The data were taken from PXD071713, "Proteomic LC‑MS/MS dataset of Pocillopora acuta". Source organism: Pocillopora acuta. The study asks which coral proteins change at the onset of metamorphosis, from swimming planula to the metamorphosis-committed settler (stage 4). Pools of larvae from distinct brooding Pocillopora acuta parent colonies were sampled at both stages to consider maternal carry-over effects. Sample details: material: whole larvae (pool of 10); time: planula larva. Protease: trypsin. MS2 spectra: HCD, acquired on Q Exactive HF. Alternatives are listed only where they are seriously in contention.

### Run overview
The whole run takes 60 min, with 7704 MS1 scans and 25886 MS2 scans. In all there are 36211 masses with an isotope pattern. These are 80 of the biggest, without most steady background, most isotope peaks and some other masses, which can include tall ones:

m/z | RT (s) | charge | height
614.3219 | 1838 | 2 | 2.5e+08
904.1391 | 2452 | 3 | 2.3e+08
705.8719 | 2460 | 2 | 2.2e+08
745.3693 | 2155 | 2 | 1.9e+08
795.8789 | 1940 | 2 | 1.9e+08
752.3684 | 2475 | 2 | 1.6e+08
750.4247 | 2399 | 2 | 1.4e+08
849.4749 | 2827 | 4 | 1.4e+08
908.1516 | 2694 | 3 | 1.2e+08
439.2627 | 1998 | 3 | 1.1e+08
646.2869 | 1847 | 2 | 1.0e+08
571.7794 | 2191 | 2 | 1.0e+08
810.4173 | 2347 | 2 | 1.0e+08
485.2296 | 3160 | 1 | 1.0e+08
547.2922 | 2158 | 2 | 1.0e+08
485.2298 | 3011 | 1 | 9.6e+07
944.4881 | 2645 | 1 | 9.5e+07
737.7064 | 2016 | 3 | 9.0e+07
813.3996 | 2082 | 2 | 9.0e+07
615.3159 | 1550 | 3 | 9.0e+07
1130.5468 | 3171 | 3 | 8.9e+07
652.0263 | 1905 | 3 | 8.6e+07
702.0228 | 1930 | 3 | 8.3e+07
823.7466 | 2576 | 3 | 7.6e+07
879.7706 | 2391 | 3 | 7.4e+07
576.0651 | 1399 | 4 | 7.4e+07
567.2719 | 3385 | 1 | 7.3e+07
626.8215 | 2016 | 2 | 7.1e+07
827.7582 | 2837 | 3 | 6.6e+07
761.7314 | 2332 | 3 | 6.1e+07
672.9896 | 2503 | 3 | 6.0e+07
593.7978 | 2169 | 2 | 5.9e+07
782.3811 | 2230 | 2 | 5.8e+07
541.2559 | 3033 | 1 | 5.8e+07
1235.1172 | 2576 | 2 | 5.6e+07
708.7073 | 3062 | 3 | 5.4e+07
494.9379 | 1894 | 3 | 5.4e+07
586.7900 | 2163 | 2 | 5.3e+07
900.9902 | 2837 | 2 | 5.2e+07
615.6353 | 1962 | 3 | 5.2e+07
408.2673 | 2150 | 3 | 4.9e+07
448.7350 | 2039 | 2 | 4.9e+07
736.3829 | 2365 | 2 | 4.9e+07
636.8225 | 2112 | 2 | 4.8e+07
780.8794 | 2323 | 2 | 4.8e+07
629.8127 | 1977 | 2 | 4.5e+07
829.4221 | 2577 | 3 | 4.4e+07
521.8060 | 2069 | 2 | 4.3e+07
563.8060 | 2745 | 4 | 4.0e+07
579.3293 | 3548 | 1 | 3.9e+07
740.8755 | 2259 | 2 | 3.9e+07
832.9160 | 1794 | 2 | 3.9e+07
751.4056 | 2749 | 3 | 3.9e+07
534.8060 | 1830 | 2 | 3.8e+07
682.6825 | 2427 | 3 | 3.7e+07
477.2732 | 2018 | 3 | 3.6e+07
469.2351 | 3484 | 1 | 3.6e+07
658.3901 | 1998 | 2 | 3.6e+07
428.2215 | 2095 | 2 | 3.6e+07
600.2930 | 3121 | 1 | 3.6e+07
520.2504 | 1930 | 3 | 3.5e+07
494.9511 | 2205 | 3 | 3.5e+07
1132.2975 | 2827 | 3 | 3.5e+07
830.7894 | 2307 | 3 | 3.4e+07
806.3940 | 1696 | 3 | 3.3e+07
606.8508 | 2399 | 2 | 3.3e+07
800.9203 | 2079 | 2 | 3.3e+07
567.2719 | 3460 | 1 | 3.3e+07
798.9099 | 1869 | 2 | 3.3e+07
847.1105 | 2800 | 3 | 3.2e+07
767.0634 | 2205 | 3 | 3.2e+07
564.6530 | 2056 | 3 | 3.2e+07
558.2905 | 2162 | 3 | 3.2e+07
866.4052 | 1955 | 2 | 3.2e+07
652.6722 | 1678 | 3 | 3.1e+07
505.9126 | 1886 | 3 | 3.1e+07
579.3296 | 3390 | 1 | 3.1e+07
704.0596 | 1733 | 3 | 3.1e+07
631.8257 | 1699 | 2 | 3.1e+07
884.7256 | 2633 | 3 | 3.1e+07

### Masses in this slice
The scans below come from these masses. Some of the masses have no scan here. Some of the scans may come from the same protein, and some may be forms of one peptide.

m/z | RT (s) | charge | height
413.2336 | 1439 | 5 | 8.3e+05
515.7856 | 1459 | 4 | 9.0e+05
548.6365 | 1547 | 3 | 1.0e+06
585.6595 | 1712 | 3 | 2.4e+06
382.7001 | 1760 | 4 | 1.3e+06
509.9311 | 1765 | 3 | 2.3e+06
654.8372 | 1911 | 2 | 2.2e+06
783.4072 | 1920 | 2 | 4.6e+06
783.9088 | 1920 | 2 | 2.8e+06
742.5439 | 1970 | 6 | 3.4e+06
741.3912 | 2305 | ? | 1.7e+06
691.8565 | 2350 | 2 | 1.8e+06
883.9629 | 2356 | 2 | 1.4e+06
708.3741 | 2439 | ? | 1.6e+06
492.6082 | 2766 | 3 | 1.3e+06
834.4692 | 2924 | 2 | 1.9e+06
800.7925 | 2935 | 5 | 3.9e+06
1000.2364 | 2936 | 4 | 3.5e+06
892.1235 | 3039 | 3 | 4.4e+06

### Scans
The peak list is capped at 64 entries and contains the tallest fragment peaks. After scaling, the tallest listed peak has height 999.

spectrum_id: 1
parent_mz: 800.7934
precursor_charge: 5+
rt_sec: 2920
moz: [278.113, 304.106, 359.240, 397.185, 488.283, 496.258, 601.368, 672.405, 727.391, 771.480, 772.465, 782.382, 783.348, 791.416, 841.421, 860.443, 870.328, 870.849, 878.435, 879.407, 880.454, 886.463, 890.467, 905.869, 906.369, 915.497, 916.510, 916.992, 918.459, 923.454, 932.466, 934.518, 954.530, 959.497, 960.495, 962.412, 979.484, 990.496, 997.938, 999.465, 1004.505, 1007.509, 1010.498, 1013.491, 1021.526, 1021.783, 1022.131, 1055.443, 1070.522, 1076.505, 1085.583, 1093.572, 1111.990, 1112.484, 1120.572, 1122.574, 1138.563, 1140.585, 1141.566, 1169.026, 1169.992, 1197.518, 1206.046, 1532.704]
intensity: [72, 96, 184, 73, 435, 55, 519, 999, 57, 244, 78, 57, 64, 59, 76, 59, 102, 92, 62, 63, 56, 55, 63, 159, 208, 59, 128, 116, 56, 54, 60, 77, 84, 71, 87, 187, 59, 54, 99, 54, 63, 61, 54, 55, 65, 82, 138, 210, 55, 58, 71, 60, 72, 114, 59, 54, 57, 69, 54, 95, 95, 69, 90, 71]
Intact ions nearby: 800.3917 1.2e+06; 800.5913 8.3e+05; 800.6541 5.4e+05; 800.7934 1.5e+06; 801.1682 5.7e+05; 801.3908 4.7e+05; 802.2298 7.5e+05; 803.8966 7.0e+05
Leading candidate: GYGFVEFDDHRDADDAIADLNGKELLGEYVALELAR with an M+3 precursor, probability 80% or GYGFVEFDDHRDADDAIADLN[Deamidated]GKELLGEYVALELAR with an M+2 precursor, probability 10%
From: RRM domain-containing protein (pdam_00000505, A0A3M6TYB2, Pocillopora damicornis)
Interpreted peaks (best match):
278.113,b3
359.240,y3
488.283,y4
601.368,y5
672.405,y6
771.480,y7
905.869,b16 2+
906.369,b16 2+ 13C
962.412,b17 2+
997.938,b18 2+
1055.443,b19 2+
1085.583,y20-NH3 2+
1111.990,b20 2+
1112.484,b20 2+ 13C
1197.518,b22 2+

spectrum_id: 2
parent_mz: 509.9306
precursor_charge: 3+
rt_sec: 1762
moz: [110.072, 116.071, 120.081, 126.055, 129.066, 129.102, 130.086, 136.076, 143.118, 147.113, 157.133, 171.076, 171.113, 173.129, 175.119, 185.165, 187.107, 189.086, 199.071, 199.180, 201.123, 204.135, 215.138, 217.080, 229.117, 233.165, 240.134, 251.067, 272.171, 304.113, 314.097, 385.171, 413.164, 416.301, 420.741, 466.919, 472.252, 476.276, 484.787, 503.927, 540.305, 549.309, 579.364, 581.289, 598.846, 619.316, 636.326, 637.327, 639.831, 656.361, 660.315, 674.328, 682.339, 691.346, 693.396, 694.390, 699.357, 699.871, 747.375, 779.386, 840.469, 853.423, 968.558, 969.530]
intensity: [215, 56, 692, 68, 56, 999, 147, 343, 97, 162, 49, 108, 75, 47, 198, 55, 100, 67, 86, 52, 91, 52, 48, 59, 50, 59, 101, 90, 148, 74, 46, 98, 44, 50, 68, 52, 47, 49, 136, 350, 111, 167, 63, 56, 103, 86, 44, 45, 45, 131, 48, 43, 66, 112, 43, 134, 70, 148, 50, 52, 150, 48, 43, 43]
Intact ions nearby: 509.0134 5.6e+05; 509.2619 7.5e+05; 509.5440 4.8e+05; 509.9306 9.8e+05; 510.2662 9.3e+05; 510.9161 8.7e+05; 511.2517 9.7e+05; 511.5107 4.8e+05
Leading candidate: ESDVEKFLRGYGK, probability 99%
From: RRM domain-containing protein (pdam_00000505, A0A3M6TYB2, Pocillopora damicornis)
Interpreted peaks:
120.081,imm. F
129.102,y1-H2O
130.086,y1-NH3
136.076,imm. Y
147.113,y1
187.107,y2-NH3
189.086,a2
199.071,b2-H2O
201.123,internal-VE-CO
204.135,y2
217.080,b2
229.117,internal-VE
304.113,a3
314.097,b3-H2O
413.164,b4-H2O
420.741,y7 2+
466.919,y12 3+
476.276,y8-NH3 2+
484.787,y8 2+
503.927,p-H2O 3+
540.305,y9-H2O 2+
549.309,y9 2+
581.289,b10 2+
598.846,y10 2+
656.361,y11 2+
682.339,b12-H2O 2+
691.346,b12 2+
693.396,y6
699.871,y12 2+
840.469,y7
968.558,y8

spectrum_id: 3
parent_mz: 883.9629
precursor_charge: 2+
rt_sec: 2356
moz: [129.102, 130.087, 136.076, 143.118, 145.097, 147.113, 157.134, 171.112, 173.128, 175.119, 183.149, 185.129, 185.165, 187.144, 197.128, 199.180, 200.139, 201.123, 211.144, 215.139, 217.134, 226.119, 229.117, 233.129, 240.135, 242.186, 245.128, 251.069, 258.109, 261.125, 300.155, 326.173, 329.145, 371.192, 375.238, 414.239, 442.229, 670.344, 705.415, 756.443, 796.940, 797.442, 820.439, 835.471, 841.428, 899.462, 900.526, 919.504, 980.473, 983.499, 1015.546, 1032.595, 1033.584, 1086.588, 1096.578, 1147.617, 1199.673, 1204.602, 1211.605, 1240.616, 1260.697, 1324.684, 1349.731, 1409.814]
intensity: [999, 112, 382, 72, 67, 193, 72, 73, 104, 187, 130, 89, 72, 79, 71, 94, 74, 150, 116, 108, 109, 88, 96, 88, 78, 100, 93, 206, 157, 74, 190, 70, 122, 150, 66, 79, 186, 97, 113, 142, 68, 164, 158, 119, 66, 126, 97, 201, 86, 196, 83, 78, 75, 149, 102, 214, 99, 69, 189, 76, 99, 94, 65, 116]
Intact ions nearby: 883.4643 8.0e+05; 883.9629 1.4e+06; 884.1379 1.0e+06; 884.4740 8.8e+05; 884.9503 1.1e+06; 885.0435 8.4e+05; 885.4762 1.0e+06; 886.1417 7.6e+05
Leading candidate: LADAAIDIYGM[Oxidation]AAVLSR with an M+1 precursor, probability 99%
From: Very long-chain specific acyl-CoA dehydrogenase, mitochondrial (pdam_00000914, A0A3M6T6K4, Pocillopora damicornis)
Interpreted peaks:
136.076,imm. Y
157.134,a2
175.119,y1
185.129,b2
245.128,y2-NH3
258.109,internal-ADA
300.155,b3
329.145,internal-ADAA
371.192,b4
375.238,y3
442.229,b5
670.344,b7
820.439,y8
919.504,y9-CH4SO
983.499,y9
1096.578,y10
1147.617,y11-CH4SO
1211.605,y11
1260.697,y12-CH4SO
1324.684,y12

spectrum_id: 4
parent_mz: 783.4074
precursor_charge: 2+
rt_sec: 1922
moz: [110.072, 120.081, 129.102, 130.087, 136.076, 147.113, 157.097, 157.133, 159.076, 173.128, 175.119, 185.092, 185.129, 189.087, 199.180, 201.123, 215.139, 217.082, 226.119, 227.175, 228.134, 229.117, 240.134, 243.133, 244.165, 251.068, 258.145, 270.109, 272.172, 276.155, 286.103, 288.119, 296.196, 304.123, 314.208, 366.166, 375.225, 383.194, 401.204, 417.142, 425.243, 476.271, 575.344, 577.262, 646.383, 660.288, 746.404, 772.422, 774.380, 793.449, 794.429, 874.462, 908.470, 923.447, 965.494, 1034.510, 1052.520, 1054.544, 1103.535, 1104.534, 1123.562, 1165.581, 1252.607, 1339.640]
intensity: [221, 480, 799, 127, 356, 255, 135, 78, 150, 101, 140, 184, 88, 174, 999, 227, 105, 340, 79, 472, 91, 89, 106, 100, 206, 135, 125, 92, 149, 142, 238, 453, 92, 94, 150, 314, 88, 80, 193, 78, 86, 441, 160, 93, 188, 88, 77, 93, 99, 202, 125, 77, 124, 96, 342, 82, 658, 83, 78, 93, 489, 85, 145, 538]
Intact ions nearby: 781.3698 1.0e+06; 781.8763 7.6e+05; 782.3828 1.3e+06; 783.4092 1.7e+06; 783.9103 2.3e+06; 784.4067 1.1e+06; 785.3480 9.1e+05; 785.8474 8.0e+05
Leading candidate: LLSEASGDFAVTVEK, probability 99%
From: a variant or close relative of Very long-chain specific acyl-CoA dehydrogenase, mitochondrial (pdam_00000914, A0A3M6T6K4, Pocillopora damicornis)
Interpreted peaks:
120.081,imm. F
129.102,y1-H2O
130.087,y1-NH3
147.113,y1
159.076,internal-AS
173.128,internal-LS-CO
189.087,internal-SE-CO
199.180,a2
201.123,internal-LS
217.082,internal-SE
227.175,b2
229.117,internal-VE
258.145,y2-H2O
270.109,internal-SEA-H2O
276.155,y2
288.119,internal-SEA
296.196,b3-H2O
314.208,b3
375.225,y3
401.204,internal-LSEA
425.243,b4-H2O
476.271,y4
575.344,y5
646.383,y6
793.449,y7
908.470,y8
965.494,y9
1034.510,y10-H2O
1052.520,y10
1123.562,y11
1252.607,y12
1339.640,y13

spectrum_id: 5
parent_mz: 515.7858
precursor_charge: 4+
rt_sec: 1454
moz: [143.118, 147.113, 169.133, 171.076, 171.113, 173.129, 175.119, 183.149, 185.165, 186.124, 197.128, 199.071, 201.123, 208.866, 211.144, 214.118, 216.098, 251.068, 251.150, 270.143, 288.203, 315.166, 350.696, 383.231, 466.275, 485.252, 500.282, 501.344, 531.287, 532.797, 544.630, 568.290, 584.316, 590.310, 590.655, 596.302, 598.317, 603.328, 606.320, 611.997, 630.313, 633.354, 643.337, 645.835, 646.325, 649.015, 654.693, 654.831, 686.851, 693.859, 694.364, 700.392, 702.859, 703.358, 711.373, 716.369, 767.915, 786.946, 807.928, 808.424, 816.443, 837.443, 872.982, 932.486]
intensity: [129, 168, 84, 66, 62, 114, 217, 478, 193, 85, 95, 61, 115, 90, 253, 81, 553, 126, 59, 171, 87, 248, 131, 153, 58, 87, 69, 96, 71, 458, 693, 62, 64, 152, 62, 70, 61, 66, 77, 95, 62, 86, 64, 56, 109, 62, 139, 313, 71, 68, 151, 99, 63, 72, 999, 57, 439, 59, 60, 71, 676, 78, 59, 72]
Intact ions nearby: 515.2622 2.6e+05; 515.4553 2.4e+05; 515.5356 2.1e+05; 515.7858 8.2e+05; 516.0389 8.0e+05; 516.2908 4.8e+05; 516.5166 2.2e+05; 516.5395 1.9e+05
Leading candidate: TNVIPIIEDARHPHKYR with an M+1 precursor, probability 99%
From: rRNA 2'-O-methyltransferase fibrillarin (pdam_00008022, A0A3M6U4P1, Pocillopora damicornis)
Interpreted peaks:
175.119,y1
183.149,internal-IP-CO
186.124,internal-NV-CO
199.071,b2-NH3
211.144,internal-IP
214.118,internal-NV
216.098,b2
315.166,b3
350.696,y5 2+
466.275,y3
532.797,y8 2+
544.630,y13 3+
590.310,y9 2+
654.831,y10 2+
700.392,y5
702.859,y11-NH3 2+
703.358,y11-NH3 2+ 13C
711.373,y11 2+
767.915,y12 2+
807.928,y13-NH3 2+
808.424,y13-NH3 2+ 13C
816.443,y13 2+
837.443,y6
872.982,y14 2+

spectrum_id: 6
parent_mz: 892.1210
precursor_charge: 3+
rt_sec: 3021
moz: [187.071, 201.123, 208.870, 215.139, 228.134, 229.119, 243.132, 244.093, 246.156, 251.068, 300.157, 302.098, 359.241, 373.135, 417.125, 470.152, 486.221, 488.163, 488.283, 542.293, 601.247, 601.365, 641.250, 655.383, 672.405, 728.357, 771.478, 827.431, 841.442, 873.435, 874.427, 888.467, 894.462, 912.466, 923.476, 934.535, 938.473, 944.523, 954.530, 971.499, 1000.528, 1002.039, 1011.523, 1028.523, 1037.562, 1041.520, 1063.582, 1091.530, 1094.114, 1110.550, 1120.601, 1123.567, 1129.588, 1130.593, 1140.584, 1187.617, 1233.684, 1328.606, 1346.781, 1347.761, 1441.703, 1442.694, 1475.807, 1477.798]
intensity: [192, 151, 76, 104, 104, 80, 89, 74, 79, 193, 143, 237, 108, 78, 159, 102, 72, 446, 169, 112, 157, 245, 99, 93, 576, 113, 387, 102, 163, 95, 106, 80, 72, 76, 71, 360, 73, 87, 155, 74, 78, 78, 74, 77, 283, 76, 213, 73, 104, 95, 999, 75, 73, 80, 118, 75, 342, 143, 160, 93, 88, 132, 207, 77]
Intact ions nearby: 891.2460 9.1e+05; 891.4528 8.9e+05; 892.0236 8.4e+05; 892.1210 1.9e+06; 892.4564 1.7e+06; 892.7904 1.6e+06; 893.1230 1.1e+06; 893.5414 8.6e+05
Leading candidate: DADDAIADLNGKELLGEYVALELAR, probability 99%
From: RRM domain-containing protein (pdam_00000505, A0A3M6TYB2, Pocillopora damicornis)
Interpreted peaks:
187.071,b2
201.123,internal-DL-CO
215.139,internal-EL-CO
228.134,internal-LN
229.119,internal-DL
243.132,internal-EL
246.156,y2
300.157,internal-DAI
302.098,b3
359.241,y3
373.135,internal-ADDA
417.125,b4
470.152,b5-H2O
488.163,b5
488.283,y4
601.247,b6
601.365,y5
655.383,y6-NH3
672.405,y6
771.478,y7
934.535,y8
944.523,y17 2+
1002.039,y18 2+
1037.562,y19 2+
1063.582,y9
1094.114,y20 2+
1120.601,y10
1233.684,y11
1328.606,b13
1346.781,y12
1475.807,y13

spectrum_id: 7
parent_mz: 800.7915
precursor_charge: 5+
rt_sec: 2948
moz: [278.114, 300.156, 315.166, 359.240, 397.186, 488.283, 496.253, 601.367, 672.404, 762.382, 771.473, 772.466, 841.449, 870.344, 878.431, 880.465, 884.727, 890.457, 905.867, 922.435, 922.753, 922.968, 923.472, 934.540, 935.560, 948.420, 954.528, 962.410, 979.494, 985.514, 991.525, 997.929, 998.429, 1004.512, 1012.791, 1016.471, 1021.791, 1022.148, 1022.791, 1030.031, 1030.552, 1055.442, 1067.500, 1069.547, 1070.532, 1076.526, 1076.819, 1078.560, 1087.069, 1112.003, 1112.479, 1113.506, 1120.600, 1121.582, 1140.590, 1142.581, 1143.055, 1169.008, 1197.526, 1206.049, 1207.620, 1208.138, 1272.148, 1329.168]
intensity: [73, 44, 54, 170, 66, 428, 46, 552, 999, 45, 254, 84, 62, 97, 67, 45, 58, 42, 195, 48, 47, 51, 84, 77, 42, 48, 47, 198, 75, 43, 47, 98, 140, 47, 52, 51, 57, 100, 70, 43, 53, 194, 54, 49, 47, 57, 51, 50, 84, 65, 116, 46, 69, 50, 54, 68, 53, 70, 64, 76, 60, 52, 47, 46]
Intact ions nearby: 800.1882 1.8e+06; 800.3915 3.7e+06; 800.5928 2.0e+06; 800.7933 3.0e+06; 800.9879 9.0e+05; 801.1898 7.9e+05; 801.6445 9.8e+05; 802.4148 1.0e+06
Leading candidate: GYGFVEFDDHRDADDAIADLNGKELLGEYVALELAR with an M+3 precursor, probability 80% or GYGFVEFDDHRDADDAIADLN[Deamidated]GKELLGEYVALELAR with an M+2 precursor, probability 10%
From: RRM domain-containing protein (pdam_00000505, A0A3M6TYB2, Pocillopora damicornis)
Interpreted peaks (best match):
278.114,b3
300.156,internal-DAI
315.166,internal-GKE
359.240,y3
488.283,y4
601.367,y5
672.404,y6
771.473,y7
870.344,b15 2+
905.867,b16 2+
934.540,y8
962.410,b17 2+
997.929,b18 2+
998.429,b18 2+ 13C
1055.442,b19 2+
1120.600,y10
1169.008,b21 2+
1197.526,b22 2+
1329.168,y25-NH3 2+

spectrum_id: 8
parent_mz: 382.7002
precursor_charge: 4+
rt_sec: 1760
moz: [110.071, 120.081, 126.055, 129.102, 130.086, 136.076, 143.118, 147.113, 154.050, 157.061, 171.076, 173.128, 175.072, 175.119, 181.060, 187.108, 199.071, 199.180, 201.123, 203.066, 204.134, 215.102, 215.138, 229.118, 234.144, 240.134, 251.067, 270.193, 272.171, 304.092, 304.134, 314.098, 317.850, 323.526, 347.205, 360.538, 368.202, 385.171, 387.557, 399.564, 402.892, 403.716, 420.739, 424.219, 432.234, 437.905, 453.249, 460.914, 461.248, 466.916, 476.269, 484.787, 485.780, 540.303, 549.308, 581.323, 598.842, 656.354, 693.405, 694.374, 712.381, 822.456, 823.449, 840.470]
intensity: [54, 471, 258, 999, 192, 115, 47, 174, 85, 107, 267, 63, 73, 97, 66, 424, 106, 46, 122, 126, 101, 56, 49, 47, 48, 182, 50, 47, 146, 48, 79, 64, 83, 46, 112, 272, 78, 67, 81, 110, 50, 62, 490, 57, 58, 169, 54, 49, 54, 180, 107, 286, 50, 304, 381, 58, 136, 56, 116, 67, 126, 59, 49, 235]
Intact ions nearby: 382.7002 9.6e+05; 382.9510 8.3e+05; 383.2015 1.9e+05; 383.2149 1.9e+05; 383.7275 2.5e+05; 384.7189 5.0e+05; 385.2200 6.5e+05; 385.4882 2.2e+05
Same neutral mass as scan 2, in a different charge state and at about the same time. The peaks in common include that scan's y6, y7, y7 2+, y8 2+, y9 2+, y10 2+, y11 2+ and y12 3+.
Leading candidate: ESDVEKFLRGYGK, probability 99%
From: RRM domain-containing protein (pdam_00000505, A0A3M6TYB2, Pocillopora damicornis)
Interpreted peaks:
120.081,imm. F
129.102,y1-H2O
130.086,y1-NH3
136.076,imm. Y
147.113,y1
175.072,internal-SD-CO
187.108,y2-NH3
199.071,b2-H2O
201.123,internal-VE-CO
203.066,internal-SD
204.134,y2
215.102,internal-DV
229.118,internal-VE
270.193,internal-LR
314.098,b3-H2O
323.526,y8 3+
347.205,y6 2+
399.564,y10 3+
420.739,y7 2+
424.219,y4
437.905,y11 3+
466.916,y12 3+
476.269,y8-NH3 2+
484.787,y8 2+
540.303,y9-H2O 2+
549.308,y9 2+
598.842,y10 2+
656.354,y11 2+
693.405,y6
823.449,y7-NH3
840.470,y7

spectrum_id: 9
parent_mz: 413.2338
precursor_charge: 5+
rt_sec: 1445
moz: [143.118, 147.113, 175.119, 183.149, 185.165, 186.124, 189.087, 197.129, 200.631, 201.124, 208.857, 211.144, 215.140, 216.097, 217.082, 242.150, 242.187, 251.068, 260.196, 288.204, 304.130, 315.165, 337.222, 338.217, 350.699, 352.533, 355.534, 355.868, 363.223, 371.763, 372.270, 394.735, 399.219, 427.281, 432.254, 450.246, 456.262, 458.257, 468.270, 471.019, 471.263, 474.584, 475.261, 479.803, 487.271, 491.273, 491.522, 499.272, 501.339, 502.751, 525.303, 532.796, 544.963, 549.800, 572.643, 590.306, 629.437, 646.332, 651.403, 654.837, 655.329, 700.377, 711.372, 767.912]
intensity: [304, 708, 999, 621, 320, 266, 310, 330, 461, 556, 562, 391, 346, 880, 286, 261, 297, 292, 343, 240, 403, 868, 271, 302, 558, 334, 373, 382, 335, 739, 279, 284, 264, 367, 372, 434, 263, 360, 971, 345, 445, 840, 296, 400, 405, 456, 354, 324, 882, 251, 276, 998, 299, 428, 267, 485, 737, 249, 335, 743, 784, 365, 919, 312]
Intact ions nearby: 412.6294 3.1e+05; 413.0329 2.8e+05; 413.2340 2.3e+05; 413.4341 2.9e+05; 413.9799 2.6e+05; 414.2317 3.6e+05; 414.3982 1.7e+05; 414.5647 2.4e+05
Leading candidate: TNVIPIIEDARHPHKYR with an M+3 precursor, probability 99%
From: rRNA 2'-O-methyltransferase fibrillarin (pdam_00008022, A0A3M6U4P1, Pocillopora damicornis)
Interpreted peaks:
175.119,y1
216.097,b2
315.165,b3
350.699,y5 2+
355.534,y8 3+
355.868,y8 3+ 13C
474.584,y11 3+
525.303,b5
532.796,y8 2+
590.306,y9 2+
654.837,y10 2+
711.372,y11 2+
767.912,y12 2+

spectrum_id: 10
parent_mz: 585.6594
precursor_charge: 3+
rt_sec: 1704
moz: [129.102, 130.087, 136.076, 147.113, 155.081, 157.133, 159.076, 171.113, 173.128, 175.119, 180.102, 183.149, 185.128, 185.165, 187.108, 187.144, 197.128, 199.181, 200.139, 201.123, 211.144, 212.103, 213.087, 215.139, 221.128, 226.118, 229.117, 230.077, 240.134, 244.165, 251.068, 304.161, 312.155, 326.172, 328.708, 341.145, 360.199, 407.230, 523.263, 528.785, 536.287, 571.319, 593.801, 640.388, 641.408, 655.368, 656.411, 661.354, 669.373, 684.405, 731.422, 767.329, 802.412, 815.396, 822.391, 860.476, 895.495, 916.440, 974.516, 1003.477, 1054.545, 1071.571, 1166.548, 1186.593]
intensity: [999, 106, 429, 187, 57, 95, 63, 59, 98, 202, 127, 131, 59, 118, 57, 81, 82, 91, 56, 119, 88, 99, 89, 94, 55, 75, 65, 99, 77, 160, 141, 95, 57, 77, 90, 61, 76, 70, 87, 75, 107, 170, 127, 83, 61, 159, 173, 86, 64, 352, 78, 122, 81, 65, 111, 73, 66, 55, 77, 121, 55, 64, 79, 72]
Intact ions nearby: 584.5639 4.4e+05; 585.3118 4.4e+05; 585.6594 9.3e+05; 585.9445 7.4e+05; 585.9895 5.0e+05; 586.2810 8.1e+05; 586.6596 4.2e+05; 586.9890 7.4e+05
Leading candidate: ALRETLPNEQELTIK, probability 99%
From: Proteasome subunit alpha type (pdam_00000203, A0A3M6UX03, Pocillopora damicornis)
Interpreted peaks:
129.102,y1-H2O
130.087,y1-NH3
147.113,y1
157.133,a2
185.128,b2
536.287,y9 2+
571.319,b5
656.411,a6
684.405,b6
731.422,y6
860.476,y7
895.495,b8
974.516,y8
1054.545,y9-NH3
1071.571,y9

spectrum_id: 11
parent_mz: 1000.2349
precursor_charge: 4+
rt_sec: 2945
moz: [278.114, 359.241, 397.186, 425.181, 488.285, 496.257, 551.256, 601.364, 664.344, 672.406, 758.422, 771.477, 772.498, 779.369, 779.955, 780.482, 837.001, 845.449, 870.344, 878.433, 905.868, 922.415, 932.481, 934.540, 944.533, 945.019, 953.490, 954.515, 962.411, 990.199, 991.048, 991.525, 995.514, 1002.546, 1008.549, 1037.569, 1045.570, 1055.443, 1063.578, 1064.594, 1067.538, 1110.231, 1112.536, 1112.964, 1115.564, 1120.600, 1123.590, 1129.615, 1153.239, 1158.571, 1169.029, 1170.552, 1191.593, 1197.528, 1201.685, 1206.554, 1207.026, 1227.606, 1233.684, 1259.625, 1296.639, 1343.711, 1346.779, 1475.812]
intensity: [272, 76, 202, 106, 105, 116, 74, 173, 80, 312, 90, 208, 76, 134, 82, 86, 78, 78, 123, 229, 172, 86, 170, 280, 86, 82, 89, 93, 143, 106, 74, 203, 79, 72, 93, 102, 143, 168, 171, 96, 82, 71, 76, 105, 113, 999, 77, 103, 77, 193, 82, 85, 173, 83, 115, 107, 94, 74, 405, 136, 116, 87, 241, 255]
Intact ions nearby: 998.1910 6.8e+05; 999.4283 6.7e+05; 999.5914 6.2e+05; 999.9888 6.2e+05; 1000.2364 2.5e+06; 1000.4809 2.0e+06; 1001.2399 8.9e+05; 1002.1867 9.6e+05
Leading candidate: GYGFVEFDDHRDADDAIADLNGKELLGEYVALELAR with an M+1 precursor, probability 85% or GYGFVEFDDHRDADDAIADLN[Deamidated]GKELLGEYVALELAR, probability 10%
From: RRM domain-containing protein (pdam_00000505, A0A3M6TYB2, Pocillopora damicornis)
Interpreted peaks (best match):
278.114,b3
359.241,y3
397.186,a4
425.181,b4
488.285,y4
601.364,y5
672.406,y6
771.477,y7
870.344,b15 2+
905.868,b16 2+
934.540,y8
944.533,y17 2+
962.411,b17 2+
1037.569,y19 2+
1045.570,y9-H2O
1055.443,b19 2+
1063.578,y9
1115.564,y30 3+
1120.600,y10
1129.615,y21 2+
1158.571,y31 3+
1169.029,b21 2+
1170.552,b32 3+
1191.593,y32 3+
1197.528,b22 2+
1233.684,y11
1259.625,y34 3+
1346.779,y12
1475.812,y13

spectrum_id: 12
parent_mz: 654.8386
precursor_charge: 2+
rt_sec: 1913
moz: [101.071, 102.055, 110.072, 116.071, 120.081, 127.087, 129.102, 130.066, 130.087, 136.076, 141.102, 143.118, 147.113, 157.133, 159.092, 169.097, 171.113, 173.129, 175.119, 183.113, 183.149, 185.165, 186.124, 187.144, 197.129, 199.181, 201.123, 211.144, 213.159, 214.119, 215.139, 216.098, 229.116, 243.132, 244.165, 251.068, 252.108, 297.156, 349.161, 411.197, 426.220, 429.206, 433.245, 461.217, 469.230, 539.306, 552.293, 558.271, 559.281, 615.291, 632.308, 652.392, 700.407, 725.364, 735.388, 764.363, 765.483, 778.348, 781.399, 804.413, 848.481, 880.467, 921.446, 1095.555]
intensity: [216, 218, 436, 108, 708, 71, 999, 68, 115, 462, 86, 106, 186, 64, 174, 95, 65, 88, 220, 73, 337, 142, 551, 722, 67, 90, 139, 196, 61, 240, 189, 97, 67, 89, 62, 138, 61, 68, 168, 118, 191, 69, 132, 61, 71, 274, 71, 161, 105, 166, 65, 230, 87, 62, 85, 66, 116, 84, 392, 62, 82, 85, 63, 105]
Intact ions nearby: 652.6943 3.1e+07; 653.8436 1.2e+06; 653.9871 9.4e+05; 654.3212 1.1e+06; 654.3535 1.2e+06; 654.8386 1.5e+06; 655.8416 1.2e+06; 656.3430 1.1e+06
Leading candidate: NVNTVPNHPLGF, probability 90%
From: Very long-chain specific acyl-CoA dehydrogenase, mitochondrial (pdam_00000914, A0A3M6T6K4, Pocillopora damicornis)
Interpreted peaks:
110.072,imm. H
120.081,imm. F
186.124,a2
214.119,b2
349.161,internal-PNH
411.197,b4-H2O
429.206,b4
433.245,y4
781.399,y7
880.467,y8
1095.555,y10

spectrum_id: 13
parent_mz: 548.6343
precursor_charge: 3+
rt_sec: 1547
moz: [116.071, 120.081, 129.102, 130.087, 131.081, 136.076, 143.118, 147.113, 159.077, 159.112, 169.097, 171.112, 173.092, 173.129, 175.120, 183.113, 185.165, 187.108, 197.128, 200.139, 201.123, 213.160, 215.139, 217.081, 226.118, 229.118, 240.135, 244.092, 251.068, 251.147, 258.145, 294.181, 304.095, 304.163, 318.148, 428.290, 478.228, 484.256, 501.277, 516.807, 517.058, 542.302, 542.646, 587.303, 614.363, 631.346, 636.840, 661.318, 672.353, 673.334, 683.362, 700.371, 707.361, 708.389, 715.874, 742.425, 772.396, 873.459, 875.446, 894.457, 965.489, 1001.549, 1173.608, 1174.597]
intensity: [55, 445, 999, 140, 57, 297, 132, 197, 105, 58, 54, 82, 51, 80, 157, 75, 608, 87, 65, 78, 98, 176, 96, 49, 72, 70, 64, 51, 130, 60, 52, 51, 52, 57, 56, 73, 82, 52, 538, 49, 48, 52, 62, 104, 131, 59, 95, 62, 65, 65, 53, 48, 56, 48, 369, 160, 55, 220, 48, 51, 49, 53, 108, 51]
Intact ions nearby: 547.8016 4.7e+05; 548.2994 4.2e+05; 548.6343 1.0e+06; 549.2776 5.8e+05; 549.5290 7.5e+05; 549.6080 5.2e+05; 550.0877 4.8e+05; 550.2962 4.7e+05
Leading candidate: LVSAVGDKMQIPTQR with an M+1 precursor, probability 99%
From: Proteasome subunit alpha type (pdam_00000203, A0A3M6UX03, Pocillopora damicornis)
Interpreted peaks:
175.120,y1
185.165,a2
213.160,b2
240.135,internal-VSA-H2O
251.147,y4 2+
258.145,internal-VSA
484.256,y4-NH3
501.277,y4
542.302,p-H2O 3+
587.303,y10 2+
614.363,y5
636.840,y11 2+
672.353,y12 2+
707.361,y13-NH3 2+
715.874,y13 2+
742.425,y6
873.459,y7
1001.549,y8
1173.608,y10

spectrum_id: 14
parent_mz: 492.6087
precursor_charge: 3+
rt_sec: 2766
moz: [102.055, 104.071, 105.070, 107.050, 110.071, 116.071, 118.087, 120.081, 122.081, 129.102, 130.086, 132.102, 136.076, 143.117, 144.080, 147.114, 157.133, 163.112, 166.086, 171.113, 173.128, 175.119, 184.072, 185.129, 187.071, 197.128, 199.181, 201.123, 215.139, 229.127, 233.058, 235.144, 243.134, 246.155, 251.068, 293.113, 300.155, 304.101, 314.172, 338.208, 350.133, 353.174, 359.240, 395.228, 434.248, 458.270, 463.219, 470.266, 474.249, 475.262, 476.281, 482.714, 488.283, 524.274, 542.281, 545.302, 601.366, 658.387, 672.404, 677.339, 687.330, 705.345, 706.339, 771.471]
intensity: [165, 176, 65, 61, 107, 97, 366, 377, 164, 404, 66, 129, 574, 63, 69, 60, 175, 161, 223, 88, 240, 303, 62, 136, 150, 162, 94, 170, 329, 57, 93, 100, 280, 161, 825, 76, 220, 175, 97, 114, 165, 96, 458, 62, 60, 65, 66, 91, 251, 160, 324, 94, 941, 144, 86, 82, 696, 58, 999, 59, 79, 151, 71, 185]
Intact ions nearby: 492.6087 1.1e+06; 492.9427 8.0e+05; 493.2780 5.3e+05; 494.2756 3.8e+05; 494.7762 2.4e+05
Compared with scan 6, the neutral mass is about 1198.54 Da lighter. The peaks in common include that scan's y2, y3, y4, y5, y6 and y7.
Leading candidate: ELLGEYVALELAR, probability 99%
From: RRM domain-containing protein (pdam_00000505, A0A3M6TYB2, Pocillopora damicornis)
Interpreted peaks:
102.055,a1
136.076,imm. Y
143.117,internal-LG-CO
157.133,internal-AL-CO
171.113,internal-LG
175.119,y1
185.129,internal-AL
187.071,internal-GE
215.139,a2
229.127,y2-NH3
243.134,b2
246.155,y2
293.113,internal-EY
300.155,internal-LGE
314.172,internal-ALE
338.208,b3-H2O
350.133,internal-GEY
359.240,y3
395.228,b4-H2O
463.219,internal-LGEY
488.283,y4
524.274,b5-H2O
542.281,b5
601.366,y5
672.404,y6
687.330,b6-H2O
705.345,b6
771.471,y7

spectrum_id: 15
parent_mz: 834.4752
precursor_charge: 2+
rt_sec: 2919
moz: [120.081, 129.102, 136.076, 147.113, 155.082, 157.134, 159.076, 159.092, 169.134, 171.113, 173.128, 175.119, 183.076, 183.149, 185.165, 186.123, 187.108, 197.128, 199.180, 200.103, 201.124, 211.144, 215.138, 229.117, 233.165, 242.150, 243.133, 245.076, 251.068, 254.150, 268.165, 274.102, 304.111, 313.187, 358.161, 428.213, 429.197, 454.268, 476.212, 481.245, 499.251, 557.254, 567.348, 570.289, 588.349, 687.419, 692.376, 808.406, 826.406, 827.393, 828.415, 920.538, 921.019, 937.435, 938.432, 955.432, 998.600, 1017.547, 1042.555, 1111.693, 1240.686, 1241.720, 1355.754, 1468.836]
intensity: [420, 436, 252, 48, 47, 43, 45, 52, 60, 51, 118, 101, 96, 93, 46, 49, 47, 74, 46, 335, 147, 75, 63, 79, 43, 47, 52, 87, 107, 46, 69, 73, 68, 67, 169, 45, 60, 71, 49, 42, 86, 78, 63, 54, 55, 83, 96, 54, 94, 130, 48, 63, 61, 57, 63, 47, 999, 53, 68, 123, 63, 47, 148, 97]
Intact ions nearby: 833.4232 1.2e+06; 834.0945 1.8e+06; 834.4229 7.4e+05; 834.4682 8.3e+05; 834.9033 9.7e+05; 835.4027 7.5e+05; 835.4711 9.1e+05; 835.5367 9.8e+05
Leading candidate: AQIDELPTIVSNLVR, probability 90%
From: Glycine--tRNA ligase (pdam_00008406, A0A3M6TVV1, Pocillopora damicornis)
Interpreted peaks:
175.119,y1
183.076,b2-NH3
200.103,b2
313.187,b3
358.161,internal-IDE
428.213,b4
557.254,b5
588.349,y5
687.419,y6
998.600,y9
1111.693,y10
1355.754,y12
1468.836,y13

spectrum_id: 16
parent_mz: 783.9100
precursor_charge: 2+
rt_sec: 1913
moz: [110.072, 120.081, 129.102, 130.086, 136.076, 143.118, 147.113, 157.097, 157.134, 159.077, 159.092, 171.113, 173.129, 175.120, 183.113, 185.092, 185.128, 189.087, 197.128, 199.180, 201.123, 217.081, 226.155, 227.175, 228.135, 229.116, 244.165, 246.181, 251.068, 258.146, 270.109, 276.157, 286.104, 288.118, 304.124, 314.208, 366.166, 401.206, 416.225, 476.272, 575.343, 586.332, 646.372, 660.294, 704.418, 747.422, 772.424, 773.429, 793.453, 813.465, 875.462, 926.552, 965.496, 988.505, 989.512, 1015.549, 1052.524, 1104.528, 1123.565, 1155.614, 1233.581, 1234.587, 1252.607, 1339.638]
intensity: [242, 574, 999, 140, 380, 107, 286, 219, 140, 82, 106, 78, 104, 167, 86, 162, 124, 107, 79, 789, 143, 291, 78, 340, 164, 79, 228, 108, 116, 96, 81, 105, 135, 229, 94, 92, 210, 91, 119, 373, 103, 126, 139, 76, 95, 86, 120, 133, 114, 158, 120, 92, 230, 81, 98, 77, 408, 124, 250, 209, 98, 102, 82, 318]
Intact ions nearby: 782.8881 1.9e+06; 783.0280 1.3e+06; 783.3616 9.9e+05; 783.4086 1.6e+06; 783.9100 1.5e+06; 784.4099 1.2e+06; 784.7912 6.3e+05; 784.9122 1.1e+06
Leading candidate: LLSEASGDFAVTVEK with an M+1 precursor, probability 99%
From: a variant or close relative of Very long-chain specific acyl-CoA dehydrogenase, mitochondrial (pdam_00000914, A0A3M6T6K4, Pocillopora damicornis)
Interpreted peaks:
120.081,imm. F
129.102,y1-H2O
130.086,y1-NH3
147.113,y1
199.180,a2
227.175,b2
258.146,y2-H2O
270.109,internal-SEA-H2O
276.157,y2
288.118,internal-SEA
314.208,b3
401.206,internal-LSEA
476.272,y4
575.343,y5
646.372,y6
793.453,y7
965.496,y9
1052.524,y10
1123.565,y11
1234.587,y12-H2O
1252.607,y12
1339.638,y13

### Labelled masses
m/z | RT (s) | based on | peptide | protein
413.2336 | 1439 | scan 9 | TNVIPIIEDARHPHKYR with an M+3 precursor | rRNA 2'-O-methyltransferase fibrillarin (A0A3M6U4P1)
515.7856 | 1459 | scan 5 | TNVIPIIEDARHPHKYR with an M+1 precursor | rRNA 2'-O-methyltransferase fibrillarin (A0A3M6U4P1)
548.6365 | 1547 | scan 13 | LVSAVGDKMQIPTQR with an M+1 precursor | Proteasome subunit alpha type (A0A3M6UX03)
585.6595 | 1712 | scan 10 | ALRETLPNEQELTIK | Proteasome subunit alpha type (A0A3M6UX03)
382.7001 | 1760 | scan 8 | ESDVEKFLRGYGK | RRM domain-containing protein (A0A3M6TYB2)
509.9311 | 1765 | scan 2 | ESDVEKFLRGYGK | RRM domain-containing protein (A0A3M6TYB2)
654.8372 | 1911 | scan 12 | NVNTVPNHPLGF | Very long-chain specific acyl-CoA dehydrogenase, mitochondrial (A0A3M6T6K4)
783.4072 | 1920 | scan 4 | LLSEASGDFAVTVEK | a variant or close relative of Very long-chain specific acyl-CoA dehydrogenase, mitochondrial (A0A3M6T6K4)
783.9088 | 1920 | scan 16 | LLSEASGDFAVTVEK with an M+1 precursor | a variant or close relative of Very long-chain specific acyl-CoA dehydrogenase, mitochondrial (A0A3M6T6K4)
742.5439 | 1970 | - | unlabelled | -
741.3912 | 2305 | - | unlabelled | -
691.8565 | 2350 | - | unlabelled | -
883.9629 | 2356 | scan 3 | LADAAIDIYGM[Oxidation]AAVLSR with an M+1 precursor | Very long-chain specific acyl-CoA dehydrogenase, mitochondrial (A0A3M6T6K4)
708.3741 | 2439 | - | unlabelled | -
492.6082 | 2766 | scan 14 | ELLGEYVALELAR | RRM domain-containing protein (A0A3M6TYB2)
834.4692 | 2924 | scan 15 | AQIDELPTIVSNLVR | Glycine--tRNA ligase (A0A3M6TVV1)
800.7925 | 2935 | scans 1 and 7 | GYGFVEFDDHRDADDAIADLNGKELLGEYVALELAR with an M+3 precursor (uncertain) | RRM domain-containing protein (A0A3M6TYB2)
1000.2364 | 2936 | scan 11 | GYGFVEFDDHRDADDAIADLNGKELLGEYVALELAR with an M+1 precursor | RRM domain-containing protein (A0A3M6TYB2)
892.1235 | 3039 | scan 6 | DADDAIADLNGKELLGEYVALELAR | RRM domain-containing protein (A0A3M6TYB2)

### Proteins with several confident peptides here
- Scans 1, 2, 6, 7, 8, 11 and 14: 4 peptides of RRM domain-containing protein (pdam_00000505, A0A3M6TYB2, Pocillopora damicornis). These scans cover residues 81-93 and 102-137 of its 344 residues.
- Scans 3, 4, 12 and 16: 3 peptides of Very long-chain specific acyl-CoA dehydrogenase, mitochondrial (pdam_00000914, A0A3M6T6K4, Pocillopora damicornis) or of its close relatives.
- Scans 10 and 13: 2 peptides of Proteasome subunit alpha type (pdam_00000203, A0A3M6UX03, Pocillopora damicornis). These scans cover residues 108-122 and 194-208 of its 270 residues.